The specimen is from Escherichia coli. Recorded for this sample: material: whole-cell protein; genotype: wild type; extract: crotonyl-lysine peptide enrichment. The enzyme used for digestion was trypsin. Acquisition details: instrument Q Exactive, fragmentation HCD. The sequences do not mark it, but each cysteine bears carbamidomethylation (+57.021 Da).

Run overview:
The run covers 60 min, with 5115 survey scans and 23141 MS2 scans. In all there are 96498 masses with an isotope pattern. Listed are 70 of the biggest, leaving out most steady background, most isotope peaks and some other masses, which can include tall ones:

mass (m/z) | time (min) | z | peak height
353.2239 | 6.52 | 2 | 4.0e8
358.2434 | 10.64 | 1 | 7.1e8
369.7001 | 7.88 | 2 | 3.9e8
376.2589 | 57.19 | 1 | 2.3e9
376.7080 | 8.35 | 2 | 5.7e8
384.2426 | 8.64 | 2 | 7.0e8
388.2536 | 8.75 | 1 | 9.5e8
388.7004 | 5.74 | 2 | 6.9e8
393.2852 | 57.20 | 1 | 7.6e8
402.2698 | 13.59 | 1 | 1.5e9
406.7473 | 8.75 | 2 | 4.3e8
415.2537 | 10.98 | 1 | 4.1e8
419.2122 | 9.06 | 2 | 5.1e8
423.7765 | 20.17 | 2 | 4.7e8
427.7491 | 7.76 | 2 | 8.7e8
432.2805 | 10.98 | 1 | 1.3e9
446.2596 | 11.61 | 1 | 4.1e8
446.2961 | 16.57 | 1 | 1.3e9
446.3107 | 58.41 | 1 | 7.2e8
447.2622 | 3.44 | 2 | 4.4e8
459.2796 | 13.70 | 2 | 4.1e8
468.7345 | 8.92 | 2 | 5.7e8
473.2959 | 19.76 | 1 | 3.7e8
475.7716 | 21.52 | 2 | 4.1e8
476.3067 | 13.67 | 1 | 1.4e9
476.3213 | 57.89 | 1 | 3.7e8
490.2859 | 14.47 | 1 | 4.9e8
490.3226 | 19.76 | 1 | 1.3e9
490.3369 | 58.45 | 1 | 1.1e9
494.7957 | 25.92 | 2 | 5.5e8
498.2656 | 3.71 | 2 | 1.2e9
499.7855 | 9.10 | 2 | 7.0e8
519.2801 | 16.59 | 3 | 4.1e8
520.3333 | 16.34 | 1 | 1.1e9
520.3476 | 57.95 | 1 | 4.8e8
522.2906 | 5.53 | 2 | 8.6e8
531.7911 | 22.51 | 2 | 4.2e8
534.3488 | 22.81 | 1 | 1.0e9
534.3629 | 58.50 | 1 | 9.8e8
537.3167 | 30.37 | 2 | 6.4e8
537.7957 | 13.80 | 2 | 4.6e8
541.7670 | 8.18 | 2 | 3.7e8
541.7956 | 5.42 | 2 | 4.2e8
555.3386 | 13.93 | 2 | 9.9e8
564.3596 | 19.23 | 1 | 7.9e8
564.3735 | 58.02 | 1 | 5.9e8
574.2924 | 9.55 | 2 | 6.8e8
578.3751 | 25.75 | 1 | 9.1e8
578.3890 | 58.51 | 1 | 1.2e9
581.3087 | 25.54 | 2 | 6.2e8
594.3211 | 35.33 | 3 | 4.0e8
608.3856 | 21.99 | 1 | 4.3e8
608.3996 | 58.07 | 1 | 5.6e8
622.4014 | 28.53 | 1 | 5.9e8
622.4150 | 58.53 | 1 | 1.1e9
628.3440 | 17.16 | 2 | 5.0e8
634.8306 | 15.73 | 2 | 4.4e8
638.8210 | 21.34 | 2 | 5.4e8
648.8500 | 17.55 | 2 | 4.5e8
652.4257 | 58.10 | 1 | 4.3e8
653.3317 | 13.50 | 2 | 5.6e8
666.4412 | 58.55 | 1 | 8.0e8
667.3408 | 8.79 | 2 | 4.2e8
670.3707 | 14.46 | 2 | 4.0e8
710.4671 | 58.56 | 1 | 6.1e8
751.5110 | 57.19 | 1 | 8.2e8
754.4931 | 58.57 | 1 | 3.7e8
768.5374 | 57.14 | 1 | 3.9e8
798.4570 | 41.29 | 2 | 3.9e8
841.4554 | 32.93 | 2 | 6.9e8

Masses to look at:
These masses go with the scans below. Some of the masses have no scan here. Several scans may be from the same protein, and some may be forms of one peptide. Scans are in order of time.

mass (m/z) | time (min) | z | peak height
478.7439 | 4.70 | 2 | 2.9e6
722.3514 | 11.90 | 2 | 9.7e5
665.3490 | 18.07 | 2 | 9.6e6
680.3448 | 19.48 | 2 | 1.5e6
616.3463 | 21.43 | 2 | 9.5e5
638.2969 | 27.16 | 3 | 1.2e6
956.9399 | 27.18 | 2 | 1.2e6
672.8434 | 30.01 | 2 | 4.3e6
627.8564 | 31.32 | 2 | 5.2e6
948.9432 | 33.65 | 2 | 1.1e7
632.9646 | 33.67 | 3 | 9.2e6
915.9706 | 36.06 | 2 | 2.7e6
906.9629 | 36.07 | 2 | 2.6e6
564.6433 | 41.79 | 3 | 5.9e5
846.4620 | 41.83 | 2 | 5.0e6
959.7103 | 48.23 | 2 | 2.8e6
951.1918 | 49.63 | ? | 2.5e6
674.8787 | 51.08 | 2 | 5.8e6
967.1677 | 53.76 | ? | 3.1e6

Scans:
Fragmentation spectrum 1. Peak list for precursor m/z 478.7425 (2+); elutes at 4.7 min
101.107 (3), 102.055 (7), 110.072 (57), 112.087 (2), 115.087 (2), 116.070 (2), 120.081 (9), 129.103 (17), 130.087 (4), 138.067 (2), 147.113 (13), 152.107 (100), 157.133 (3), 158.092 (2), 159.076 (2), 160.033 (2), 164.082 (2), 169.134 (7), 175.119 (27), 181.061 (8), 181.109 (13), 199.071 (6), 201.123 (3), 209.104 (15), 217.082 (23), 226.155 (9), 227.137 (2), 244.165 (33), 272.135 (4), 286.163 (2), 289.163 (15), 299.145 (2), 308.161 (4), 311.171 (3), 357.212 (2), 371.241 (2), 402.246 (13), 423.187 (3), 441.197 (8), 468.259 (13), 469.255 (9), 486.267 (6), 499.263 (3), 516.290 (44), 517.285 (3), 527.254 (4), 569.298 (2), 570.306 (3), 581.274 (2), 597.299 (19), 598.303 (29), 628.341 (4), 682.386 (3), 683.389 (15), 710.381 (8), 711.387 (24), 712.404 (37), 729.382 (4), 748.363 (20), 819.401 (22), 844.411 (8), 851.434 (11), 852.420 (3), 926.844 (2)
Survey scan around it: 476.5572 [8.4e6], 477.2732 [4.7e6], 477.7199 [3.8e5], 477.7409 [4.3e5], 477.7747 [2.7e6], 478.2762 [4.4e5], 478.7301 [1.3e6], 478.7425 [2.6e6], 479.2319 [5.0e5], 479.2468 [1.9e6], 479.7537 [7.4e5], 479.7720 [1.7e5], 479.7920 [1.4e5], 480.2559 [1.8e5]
Best match: DEK(cr)NINR
How sure: 99%
Annotated peaks:
102.055 E immonium
112.087 R-NH3 immonium
158.092 y1-NH3
175.119 y1
217.082 a2
272.135 y2-NH3
289.163 y2
402.246 y3
423.187 b3-H2O
441.197 b3
499.263 y4-NH3
516.290 y4
712.404 y5

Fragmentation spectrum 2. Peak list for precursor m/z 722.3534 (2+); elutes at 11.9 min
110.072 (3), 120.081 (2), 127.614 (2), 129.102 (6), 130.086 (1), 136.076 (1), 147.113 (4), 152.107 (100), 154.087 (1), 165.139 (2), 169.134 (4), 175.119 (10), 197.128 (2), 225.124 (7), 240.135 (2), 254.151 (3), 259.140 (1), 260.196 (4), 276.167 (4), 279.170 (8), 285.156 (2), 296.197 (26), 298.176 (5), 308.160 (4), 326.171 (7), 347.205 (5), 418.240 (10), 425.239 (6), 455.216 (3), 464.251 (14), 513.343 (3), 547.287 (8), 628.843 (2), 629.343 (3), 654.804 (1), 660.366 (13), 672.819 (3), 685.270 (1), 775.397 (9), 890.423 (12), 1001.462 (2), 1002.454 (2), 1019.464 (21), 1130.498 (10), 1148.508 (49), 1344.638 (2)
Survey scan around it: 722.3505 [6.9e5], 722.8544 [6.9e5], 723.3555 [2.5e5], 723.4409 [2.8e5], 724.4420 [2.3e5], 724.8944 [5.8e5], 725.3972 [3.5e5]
Best match: VK(cr)EEDDIEAATR
How sure: 99%
Annotated peaks:
175.119 y1
259.140 y2-NH3
276.167 y2
279.170 b2-NH3
296.197 b2
298.176 int. K(cr)E-CO
308.160 int. K(cr)E-H2O
326.171 int. K(cr)E
347.205 y3
418.240 y4
425.239 b3
455.216 int. K(cr)EE
547.287 y5
660.366 y6
672.819 y11(2+)
775.397 y7
890.423 y8
1001.462 y9-H2O
1019.464 y9
1130.498 y10-H2O
1148.508 y10
1344.638 y11

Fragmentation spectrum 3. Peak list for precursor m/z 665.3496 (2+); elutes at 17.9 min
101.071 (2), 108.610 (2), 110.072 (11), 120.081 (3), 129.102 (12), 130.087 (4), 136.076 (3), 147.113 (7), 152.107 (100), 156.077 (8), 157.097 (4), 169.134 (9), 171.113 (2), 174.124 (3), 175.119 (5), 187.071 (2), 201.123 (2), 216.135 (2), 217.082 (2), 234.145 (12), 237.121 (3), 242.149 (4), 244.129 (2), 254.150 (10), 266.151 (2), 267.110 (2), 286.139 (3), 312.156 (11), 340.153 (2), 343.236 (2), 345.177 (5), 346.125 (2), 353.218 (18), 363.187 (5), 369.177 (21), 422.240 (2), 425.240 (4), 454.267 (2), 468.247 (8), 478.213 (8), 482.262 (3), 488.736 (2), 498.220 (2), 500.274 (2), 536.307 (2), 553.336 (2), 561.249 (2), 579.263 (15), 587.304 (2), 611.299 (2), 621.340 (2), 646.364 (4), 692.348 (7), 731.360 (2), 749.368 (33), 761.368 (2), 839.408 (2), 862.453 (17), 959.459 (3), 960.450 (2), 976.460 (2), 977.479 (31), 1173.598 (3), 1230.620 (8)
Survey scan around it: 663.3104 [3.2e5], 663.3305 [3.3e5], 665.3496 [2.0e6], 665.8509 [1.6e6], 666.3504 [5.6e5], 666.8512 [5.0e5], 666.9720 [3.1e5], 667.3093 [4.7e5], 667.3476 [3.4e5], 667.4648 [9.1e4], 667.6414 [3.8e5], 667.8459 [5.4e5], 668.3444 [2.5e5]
Best match: VGK(cr)DLGLTDESK
How sure: 99%
Annotated peaks:
129.102 a2
130.087 y1-NH3
147.113 y1
157.097 b2
171.113 int. LG
216.135 y2-H2O
217.082 int. TD
234.145 y2
254.150 int. GK(cr)
286.139 int. DLG
312.156 int. K(cr)D
345.177 y3-H2O
346.125 int. TDE
353.218 b3
363.187 y3
369.177 int. GK(cr)D
425.240 int. K(cr)DL
468.247 b4
478.213 y4
482.262 int. GK(cr)DL
561.249 y5-H2O
579.263 y5
587.304 y10(2+)
692.348 y6
731.360 y7-H2O
749.368 y7
862.453 y8
959.459 y9-H2O
960.450 y9-NH3
977.479 y9
1173.598 y10
1230.620 y11

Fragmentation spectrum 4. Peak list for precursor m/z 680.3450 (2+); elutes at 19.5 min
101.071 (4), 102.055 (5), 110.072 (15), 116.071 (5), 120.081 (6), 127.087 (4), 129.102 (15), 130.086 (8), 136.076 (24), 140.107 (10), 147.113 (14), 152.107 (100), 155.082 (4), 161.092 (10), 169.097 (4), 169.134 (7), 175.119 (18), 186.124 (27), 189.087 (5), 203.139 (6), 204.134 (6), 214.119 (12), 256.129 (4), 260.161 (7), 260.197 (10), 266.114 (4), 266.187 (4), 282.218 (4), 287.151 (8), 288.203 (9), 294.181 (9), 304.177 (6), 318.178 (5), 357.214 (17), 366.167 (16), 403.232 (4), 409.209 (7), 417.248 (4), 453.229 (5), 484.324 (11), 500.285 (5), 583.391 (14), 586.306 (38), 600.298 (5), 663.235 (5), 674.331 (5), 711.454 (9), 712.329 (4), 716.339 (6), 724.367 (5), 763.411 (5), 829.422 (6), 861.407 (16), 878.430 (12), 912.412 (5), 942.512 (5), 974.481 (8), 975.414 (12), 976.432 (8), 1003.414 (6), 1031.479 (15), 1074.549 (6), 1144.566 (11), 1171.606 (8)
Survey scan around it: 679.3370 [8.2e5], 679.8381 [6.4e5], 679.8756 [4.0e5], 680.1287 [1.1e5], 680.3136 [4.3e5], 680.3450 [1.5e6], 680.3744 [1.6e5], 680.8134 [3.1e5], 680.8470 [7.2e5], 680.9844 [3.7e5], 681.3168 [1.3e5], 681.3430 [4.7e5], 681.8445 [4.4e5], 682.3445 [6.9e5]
Best match: TSPK(cr)DMTAAELK
How sure: 90%
Annotated peaks:
102.055 E immonium
129.102 y1-H2O
130.086 y1-NH3
147.113 y1
161.092 a2
189.087 b2
260.197 y2
409.209 int. PK(cr)D
586.306 y10(2+)
861.407 y8-NH3
878.430 y8
1074.549 y9
1171.606 y10

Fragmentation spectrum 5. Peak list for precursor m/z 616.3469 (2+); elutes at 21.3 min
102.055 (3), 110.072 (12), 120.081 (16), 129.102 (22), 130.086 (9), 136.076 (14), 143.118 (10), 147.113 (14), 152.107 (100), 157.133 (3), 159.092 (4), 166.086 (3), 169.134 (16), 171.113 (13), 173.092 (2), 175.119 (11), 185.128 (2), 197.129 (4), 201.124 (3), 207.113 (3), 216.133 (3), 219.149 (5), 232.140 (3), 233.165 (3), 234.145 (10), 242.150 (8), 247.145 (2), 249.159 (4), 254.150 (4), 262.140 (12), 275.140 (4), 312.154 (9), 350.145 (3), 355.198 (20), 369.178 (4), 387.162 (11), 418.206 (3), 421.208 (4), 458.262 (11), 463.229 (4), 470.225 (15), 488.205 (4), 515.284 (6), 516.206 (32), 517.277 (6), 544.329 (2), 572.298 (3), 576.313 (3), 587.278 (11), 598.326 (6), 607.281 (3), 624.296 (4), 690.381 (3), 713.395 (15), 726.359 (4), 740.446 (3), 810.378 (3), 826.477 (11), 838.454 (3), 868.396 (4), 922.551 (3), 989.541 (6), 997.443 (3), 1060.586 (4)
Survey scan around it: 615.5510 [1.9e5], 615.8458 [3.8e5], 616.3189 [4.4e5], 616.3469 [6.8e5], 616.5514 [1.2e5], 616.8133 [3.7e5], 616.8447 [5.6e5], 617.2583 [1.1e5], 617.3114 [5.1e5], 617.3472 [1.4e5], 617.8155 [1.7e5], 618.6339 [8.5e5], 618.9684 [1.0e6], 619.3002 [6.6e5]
Best match: GLAYIK(cr)VNER with an M+1 precursor
How sure: 90%
Annotated peaks:
102.055 E immonium
136.076 Y immonium
143.118 a2
171.113 b2
175.119 y1
242.150 b3
418.206 y3
517.277 y4
713.395 y5
826.477 y6
989.541 y7
1060.586 y8

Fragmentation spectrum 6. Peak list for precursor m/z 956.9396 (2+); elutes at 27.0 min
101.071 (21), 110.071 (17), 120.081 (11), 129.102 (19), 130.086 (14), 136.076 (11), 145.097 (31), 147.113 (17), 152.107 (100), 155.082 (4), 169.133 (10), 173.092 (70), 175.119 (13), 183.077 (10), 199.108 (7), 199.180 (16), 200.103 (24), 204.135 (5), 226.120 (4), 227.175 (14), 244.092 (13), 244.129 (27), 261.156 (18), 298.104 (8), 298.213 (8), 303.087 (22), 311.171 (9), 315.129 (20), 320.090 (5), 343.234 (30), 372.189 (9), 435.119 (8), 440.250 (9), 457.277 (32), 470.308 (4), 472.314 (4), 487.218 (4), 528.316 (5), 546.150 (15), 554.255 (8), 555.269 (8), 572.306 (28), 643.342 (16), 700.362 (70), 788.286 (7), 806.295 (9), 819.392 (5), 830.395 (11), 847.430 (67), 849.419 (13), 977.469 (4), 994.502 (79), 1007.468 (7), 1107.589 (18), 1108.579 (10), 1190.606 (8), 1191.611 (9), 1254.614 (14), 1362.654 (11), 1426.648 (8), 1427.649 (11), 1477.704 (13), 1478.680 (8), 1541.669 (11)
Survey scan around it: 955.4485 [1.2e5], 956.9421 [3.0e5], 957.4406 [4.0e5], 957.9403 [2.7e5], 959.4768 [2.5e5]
Best match: TAAQDGDM(ox)IFFGADNK(cr)K
How sure: 99%
Annotated peaks:
101.071 Q immonium
120.081 F immonium
129.102 y1-H2O
130.086 y1-NH3
145.097 a2
147.113 y1
155.082 b2-H2O
173.092 b2
200.103 int. AQ
226.120 b3-H2O
244.092 int. QD
244.129 b3
311.171 int. NK(cr)
315.129 int. AQD
320.090 int. GDM(ox)
343.234 y2
372.189 b4
435.119 int. DGDM(ox)
440.250 y3-NH3
457.277 y3
487.218 b5
555.269 y4-NH3
572.306 y4
643.342 y5
700.362 y6
788.286 b8-H2O
806.295 b8
830.395 y7-NH3
847.430 y7
977.469 y8-NH3
994.502 y8
1107.589 y9
1254.614 y10
1426.648 y12
1427.649 y12+i
1477.704 y13-CH4SO
1541.669 y13

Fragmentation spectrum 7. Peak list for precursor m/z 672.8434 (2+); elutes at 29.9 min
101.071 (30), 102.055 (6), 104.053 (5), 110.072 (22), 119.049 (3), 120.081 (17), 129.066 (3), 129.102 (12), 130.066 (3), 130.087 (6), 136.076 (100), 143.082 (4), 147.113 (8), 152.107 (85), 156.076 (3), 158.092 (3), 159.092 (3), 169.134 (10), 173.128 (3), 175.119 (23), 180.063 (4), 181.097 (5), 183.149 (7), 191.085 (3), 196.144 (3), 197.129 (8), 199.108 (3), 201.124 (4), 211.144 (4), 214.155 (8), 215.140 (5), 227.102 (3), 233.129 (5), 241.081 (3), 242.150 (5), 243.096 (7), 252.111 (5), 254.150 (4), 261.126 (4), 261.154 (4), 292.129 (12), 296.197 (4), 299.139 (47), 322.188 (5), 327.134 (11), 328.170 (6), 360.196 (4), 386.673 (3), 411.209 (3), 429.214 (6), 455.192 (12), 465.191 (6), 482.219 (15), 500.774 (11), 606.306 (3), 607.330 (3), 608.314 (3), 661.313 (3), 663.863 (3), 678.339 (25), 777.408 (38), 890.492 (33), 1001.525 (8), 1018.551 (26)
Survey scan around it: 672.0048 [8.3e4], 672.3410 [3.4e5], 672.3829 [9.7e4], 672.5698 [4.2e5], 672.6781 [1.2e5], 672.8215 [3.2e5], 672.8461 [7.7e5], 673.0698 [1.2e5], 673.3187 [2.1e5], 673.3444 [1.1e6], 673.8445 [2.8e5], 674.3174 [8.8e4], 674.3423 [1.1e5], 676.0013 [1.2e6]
Best match: YYQIVK(cr)CFR
How sure: 99%
Annotated peaks:
101.071 Q immonium
120.081 F immonium
136.076 Y immonium
158.092 y1-NH3
175.119 y1
214.155 int. QI-CO
242.150 int. QI
292.129 int. YQ
296.197 int. VK(cr)
299.139 a2
322.188 y2
327.134 b2
455.192 b3
465.191 y3-NH3
482.219 y3
661.313 y4-NH3
678.339 y4
777.408 y5
890.492 y6
1001.525 y7-NH3
1018.551 y7

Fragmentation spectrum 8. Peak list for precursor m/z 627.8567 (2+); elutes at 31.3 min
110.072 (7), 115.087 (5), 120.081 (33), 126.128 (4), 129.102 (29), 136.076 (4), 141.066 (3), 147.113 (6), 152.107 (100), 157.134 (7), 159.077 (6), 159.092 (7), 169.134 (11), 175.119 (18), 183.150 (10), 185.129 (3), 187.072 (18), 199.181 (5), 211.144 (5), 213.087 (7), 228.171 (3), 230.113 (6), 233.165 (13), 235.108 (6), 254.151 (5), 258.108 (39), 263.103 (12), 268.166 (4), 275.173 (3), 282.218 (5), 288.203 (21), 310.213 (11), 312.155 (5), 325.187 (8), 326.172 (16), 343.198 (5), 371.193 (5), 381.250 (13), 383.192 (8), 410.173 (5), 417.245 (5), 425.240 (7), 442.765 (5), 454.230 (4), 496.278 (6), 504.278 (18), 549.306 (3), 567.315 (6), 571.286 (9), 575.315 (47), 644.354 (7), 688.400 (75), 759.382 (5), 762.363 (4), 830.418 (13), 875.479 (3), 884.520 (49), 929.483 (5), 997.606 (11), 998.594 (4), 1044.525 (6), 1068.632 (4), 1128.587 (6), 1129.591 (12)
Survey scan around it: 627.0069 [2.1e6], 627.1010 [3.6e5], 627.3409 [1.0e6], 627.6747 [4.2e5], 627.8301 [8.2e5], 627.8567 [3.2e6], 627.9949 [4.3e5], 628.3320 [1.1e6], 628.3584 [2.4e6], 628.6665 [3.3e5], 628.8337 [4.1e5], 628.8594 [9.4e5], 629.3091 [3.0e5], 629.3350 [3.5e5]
Best match: ADALK(cr)LASELR
How sure: 99%
Annotated peaks:
157.134 int. AL-CO
159.077 a2
175.119 y1
185.129 int. AL
187.072 b2
230.113 a3
258.108 b3
282.218 int. LK(cr)-CO
288.203 y2
310.213 int. LK(cr)
343.198 a4
371.193 b4
381.250 int. ALK(cr)
417.245 y3
442.765 y7(2+)
496.278 int. DALK(cr)
504.278 y4
549.306 b5-H2O
567.315 b5
575.315 y5
688.400 y6
884.520 y7
997.606 y8

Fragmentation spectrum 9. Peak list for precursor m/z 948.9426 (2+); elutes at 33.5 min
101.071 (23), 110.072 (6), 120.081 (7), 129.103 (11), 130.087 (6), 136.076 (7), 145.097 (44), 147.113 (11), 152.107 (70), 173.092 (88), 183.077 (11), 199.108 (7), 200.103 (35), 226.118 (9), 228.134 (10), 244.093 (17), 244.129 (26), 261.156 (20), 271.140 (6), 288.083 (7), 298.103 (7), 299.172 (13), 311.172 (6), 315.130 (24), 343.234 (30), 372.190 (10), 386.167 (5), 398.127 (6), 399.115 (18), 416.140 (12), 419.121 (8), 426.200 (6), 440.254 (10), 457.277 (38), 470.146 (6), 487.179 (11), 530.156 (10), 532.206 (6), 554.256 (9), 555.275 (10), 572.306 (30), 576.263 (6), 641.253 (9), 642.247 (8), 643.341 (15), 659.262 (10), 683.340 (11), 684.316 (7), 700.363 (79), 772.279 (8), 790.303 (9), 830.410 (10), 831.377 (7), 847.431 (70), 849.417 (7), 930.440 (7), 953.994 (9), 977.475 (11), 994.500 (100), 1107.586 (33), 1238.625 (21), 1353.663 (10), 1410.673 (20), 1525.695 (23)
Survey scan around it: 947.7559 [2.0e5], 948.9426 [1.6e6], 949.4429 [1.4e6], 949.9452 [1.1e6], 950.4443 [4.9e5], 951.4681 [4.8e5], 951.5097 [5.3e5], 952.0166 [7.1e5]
Against scan 6, the neutral mass is about 15.99 Da lighter. Shared peaks include scan 6's y2, y3, y4, y5, y6, y7, y8 and y9. Moved by the same mass: scan 6's b8 to 790.303, y10 to 1238.625, y12 to 1410.673, y13 to 1525.695.
Best match: TAAQDGDMIFFGADNK(cr)K
How sure: 99%
Annotated peaks:
101.071 Q immonium
120.081 F immonium
129.103 y1-H2O
130.087 y1-NH3
145.097 a2
147.113 y1
173.092 b2
200.103 int. AQ
226.118 b3-H2O
244.093 int. QD
244.129 b3
271.140 int. AAQ
288.083 int. DGD
311.172 int. NK(cr)
315.130 int. AQD
343.234 y2
372.190 b4
386.167 int. AAQD
416.140 int. QDGD
419.121 int. DGDM
426.200 int. DNK(cr)
440.254 y3-NH3
457.277 y3
555.275 y4-NH3
572.306 y4
641.253 b7-H2O
643.341 y5
659.262 b7
683.340 y6-NH3
700.363 y6
790.303 b8
830.410 y7-NH3
847.431 y7
977.475 y8-NH3
994.500 y8
1107.586 y9
1238.625 y10
1353.663 y11
1410.673 y12
1525.695 y13

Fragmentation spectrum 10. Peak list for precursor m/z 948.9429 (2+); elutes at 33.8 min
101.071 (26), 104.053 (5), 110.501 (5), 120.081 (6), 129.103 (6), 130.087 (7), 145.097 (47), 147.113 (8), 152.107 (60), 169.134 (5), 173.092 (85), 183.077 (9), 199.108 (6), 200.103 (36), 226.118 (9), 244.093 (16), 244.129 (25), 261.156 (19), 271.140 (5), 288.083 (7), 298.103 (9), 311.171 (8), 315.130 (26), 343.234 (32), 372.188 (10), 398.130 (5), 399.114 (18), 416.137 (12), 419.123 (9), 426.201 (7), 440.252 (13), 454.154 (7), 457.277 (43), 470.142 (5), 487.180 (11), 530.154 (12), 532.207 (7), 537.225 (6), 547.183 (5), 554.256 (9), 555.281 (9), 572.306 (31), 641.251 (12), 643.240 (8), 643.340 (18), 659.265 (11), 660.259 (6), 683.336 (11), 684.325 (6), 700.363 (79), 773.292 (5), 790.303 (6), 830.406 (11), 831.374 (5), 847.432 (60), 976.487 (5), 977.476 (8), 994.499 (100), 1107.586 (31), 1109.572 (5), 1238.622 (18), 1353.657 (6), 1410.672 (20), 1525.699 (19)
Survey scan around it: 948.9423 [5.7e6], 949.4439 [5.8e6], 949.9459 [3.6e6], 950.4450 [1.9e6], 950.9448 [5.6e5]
The same precursor as scan 9 and at about the same time. Shared peaks include scan 9's y6, y7, y8, y9, y10, y11, y12 and y13.
Best match: TAAQDGDMIFFGADNK(cr)K
How sure: 99%
Annotated peaks:
101.071 Q immonium
104.053 M immonium
120.081 F immonium
129.103 y1-H2O
130.087 y1-NH3
145.097 a2
147.113 y1
173.092 b2
200.103 int. AQ
226.118 b3-H2O
244.093 int. QD
244.129 b3
271.140 int. AAQ
288.083 int. DGD
311.171 int. NK(cr)
315.130 int. AQD
343.234 y2
372.188 b4
419.123 int. DGDM
426.201 int. DNK(cr)
440.252 y3-NH3
457.277 y3
555.281 y4-NH3
572.306 y4
641.251 b7-H2O
643.340 y5
659.265 b7
683.336 y6-NH3
700.363 y6
790.303 b8
830.406 y7-NH3
847.432 y7
976.487 y8-H2O
977.476 y8-NH3
994.499 y8
1107.586 y9
1238.622 y10
1353.657 y11
1410.672 y12
1525.699 y13

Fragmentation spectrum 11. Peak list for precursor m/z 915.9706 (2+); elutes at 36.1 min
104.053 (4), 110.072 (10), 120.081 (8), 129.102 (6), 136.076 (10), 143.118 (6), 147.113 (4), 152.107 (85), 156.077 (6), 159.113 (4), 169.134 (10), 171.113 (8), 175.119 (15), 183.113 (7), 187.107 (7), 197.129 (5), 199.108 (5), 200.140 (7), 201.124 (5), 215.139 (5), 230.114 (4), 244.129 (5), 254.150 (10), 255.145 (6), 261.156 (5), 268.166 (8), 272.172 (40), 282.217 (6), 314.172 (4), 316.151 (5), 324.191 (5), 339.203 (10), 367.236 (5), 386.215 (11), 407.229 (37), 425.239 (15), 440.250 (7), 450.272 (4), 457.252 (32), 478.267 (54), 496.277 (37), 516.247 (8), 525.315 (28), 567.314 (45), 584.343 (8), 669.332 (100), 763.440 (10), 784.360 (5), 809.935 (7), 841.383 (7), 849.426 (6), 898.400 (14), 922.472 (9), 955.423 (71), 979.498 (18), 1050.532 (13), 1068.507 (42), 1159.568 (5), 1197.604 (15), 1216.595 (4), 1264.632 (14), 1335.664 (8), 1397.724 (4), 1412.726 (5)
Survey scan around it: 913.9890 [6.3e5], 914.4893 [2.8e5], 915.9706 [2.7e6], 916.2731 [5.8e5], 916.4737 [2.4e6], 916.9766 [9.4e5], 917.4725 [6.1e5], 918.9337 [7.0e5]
Best match: SVEFAVFAGPANDPK(cr)GR with an M+1 precursor
How sure: 40%
Annotated peaks:
120.081 F immonium
159.113 a2
175.119 y1
187.107 b2
316.151 b3
516.247 b5-H2O
525.315 y4
922.472 y8
979.498 y9
1050.532 y10
1197.604 y11

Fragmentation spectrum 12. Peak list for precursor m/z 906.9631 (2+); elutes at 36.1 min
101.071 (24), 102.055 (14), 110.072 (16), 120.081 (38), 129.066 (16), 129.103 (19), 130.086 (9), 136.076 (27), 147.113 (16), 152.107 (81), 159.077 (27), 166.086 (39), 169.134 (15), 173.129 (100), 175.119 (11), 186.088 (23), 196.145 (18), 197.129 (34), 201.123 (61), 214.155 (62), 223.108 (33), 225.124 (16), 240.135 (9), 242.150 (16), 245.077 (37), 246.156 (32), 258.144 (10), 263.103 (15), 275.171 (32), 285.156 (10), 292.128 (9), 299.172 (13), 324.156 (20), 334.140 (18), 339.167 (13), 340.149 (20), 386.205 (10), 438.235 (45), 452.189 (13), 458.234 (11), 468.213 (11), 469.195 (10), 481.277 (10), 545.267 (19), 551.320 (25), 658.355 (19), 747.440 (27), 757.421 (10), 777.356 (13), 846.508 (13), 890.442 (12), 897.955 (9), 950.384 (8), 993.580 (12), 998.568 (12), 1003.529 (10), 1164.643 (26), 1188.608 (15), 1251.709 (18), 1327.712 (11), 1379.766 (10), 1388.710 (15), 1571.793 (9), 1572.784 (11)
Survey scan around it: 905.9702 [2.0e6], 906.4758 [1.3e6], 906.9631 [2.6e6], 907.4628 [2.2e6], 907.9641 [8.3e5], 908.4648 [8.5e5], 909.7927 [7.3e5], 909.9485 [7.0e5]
Best match: QIDEYGNFVK(cr)IYGAK
How sure: 99%
Annotated peaks:
101.071 a1
102.055 E immonium
120.081 F immonium
129.066 int. GA
129.103 y1-H2O
130.086 y1-NH3
136.076 Y immonium
147.113 y1
201.123 y2-NH3
214.155 a2
225.124 b2-NH3
242.150 b2
245.077 int. DE
258.144 y3-NH3
275.171 y3
292.128 int. YGA
339.167 b3-H2O
340.149 b3-NH3
438.235 y4
468.213 b4-H2O
469.195 b4-NH3
551.320 y5
747.440 y6
846.508 y7
897.955 parent-H2O(2+)
950.384 b8-NH3
993.580 y8
1164.643 y10
1327.712 y11

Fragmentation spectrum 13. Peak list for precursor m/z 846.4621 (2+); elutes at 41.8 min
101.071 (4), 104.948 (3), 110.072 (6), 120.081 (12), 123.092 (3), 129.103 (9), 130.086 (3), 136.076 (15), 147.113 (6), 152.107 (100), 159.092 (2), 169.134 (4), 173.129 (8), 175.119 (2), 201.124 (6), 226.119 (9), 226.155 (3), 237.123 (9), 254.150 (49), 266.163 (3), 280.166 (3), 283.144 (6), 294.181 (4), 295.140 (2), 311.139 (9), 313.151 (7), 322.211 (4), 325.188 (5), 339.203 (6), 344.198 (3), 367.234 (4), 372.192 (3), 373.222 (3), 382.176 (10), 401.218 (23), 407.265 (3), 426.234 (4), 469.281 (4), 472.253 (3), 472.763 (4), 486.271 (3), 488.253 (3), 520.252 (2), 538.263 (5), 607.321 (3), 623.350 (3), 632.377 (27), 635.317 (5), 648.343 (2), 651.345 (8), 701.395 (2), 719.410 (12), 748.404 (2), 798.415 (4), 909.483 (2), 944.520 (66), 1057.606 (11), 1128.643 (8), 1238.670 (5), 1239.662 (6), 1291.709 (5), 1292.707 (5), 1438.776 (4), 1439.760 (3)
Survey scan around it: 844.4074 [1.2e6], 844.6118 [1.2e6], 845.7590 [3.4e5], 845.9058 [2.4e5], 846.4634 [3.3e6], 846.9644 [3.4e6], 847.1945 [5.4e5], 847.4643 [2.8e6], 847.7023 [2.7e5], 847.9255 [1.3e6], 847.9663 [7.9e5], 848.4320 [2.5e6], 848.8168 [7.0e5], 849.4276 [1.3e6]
Best match: GK(cr)FYALPQSPQLFK
How sure: 99%
Annotated peaks:
101.071 Q immonium
120.081 F immonium
129.103 y1-H2O
130.086 y1-NH3
136.076 Y immonium
147.113 y1
226.119 int. PQ
226.155 a2
237.123 b2-NH3
254.150 b2
283.144 int. FY-CO
294.181 y2
295.140 int. PQS-H2O
311.139 int. FY
313.151 int. PQS
339.203 int. LPQ
344.198 int. K(cr)F
373.222 a3
382.176 int. FYA
401.218 b3
407.265 y3
426.234 int. LPQS
472.763 y8(2+)
486.271 int. PQLF
538.263 int. PQSPQ
607.321 a5
632.377 y5
635.317 b5
651.345 int. PQSPQL
701.395 y6-H2O
719.410 y6
748.404 b6
944.520 y8
1057.606 y9
1128.643 y10
1291.709 y11
1292.707 y11+i
1438.776 y12

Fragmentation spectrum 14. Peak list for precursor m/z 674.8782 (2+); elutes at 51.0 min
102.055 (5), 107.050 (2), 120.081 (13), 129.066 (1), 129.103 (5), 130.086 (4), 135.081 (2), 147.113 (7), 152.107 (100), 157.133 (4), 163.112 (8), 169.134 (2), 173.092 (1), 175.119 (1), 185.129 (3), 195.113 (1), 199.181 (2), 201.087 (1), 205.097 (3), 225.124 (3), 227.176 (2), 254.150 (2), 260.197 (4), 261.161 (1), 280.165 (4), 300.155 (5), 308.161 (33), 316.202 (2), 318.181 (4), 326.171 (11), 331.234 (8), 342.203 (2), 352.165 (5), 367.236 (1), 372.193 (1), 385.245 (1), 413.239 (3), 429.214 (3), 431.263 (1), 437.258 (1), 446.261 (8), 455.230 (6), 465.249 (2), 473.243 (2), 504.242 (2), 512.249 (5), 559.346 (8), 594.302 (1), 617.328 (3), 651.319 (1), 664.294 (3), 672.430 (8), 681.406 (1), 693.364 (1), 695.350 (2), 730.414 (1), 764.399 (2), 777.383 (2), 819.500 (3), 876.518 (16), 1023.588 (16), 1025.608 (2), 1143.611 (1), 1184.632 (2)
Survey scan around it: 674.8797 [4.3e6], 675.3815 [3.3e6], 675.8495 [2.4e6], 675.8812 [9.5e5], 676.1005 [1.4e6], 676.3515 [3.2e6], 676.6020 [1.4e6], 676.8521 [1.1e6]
Best match: EK(cr)FGFLLDALK
How sure: 99%
Annotated peaks:
102.055 a1
120.081 F immonium
129.103 y1-H2O
130.086 y1-NH3
147.113 y1
157.133 int. AL-CO
185.129 int. AL
199.181 int. LL-CO
205.097 int. FG
227.176 int. LL
260.197 y2
261.161 int. FL
300.155 int. LDA
308.161 b2-H2O
318.181 int. GFL
326.171 b2
331.234 y3
342.203 int. LLD
352.165 int. FGF
413.239 int. LLDA
431.263 int. GFLL
446.261 y4
455.230 b3-H2O
465.249 int. FGFL
473.243 b3
512.249 b4-H2O
559.346 y5
672.430 y6
819.500 y7
876.518 y8
1023.588 y9
1184.632 b10-H2O

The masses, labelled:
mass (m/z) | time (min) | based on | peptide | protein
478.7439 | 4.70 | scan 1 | DEK(cr)NINR | aspS
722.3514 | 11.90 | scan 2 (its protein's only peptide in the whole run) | VK(cr)EEDDIEAATR | mtlA (rests on one peptide)
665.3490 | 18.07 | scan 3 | VGK(cr)DLGLTDESK | aspS
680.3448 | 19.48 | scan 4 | TSPK(cr)DMTAAELK | aspS
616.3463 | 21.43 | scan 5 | GLAYIK(cr)VNER with an M+1 precursor | aspS
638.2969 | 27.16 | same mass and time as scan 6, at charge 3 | TAAQDGDM(ox)IFFGADNK(cr)K | aspS
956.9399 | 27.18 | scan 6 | TAAQDGDM(ox)IFFGADNK(cr)K | aspS
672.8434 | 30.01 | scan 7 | YYQIVK(cr)CFR | aspS
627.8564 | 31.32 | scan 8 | ADALK(cr)LASELR | aspS
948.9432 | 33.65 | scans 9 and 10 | TAAQDGDMIFFGADNK(cr)K | aspS
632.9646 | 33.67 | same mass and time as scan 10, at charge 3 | TAAQDGDMIFFGADNK(cr)K | aspS
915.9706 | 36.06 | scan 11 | SVEFAVFAGPANDPK(cr)GR with an M+1 precursor (only a guess) | aspS, if the peptide is right
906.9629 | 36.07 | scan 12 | QIDEYGNFVK(cr)IYGAK | aspS
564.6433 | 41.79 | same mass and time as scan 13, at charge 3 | GK(cr)FYALPQSPQLFK | aspS
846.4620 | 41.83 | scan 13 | GK(cr)FYALPQSPQLFK | aspS
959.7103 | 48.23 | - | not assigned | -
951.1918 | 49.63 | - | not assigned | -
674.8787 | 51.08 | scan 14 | EK(cr)FGFLLDALK | aspS
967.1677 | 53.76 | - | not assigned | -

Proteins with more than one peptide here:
- Scans 1, 3, 4, 5, 6, 7, 8, 9, 10, 12, 13 and 14: 10 peptides of Aspartate--tRNA ligase (aspS, Q8XCI7). These scans cover residues 54-64, 79-85, 185-198, 209-217, 333-357, 384-400, 413-424, 452-463 and 512-522 of its 590 residues. Scan 11 may belong here too.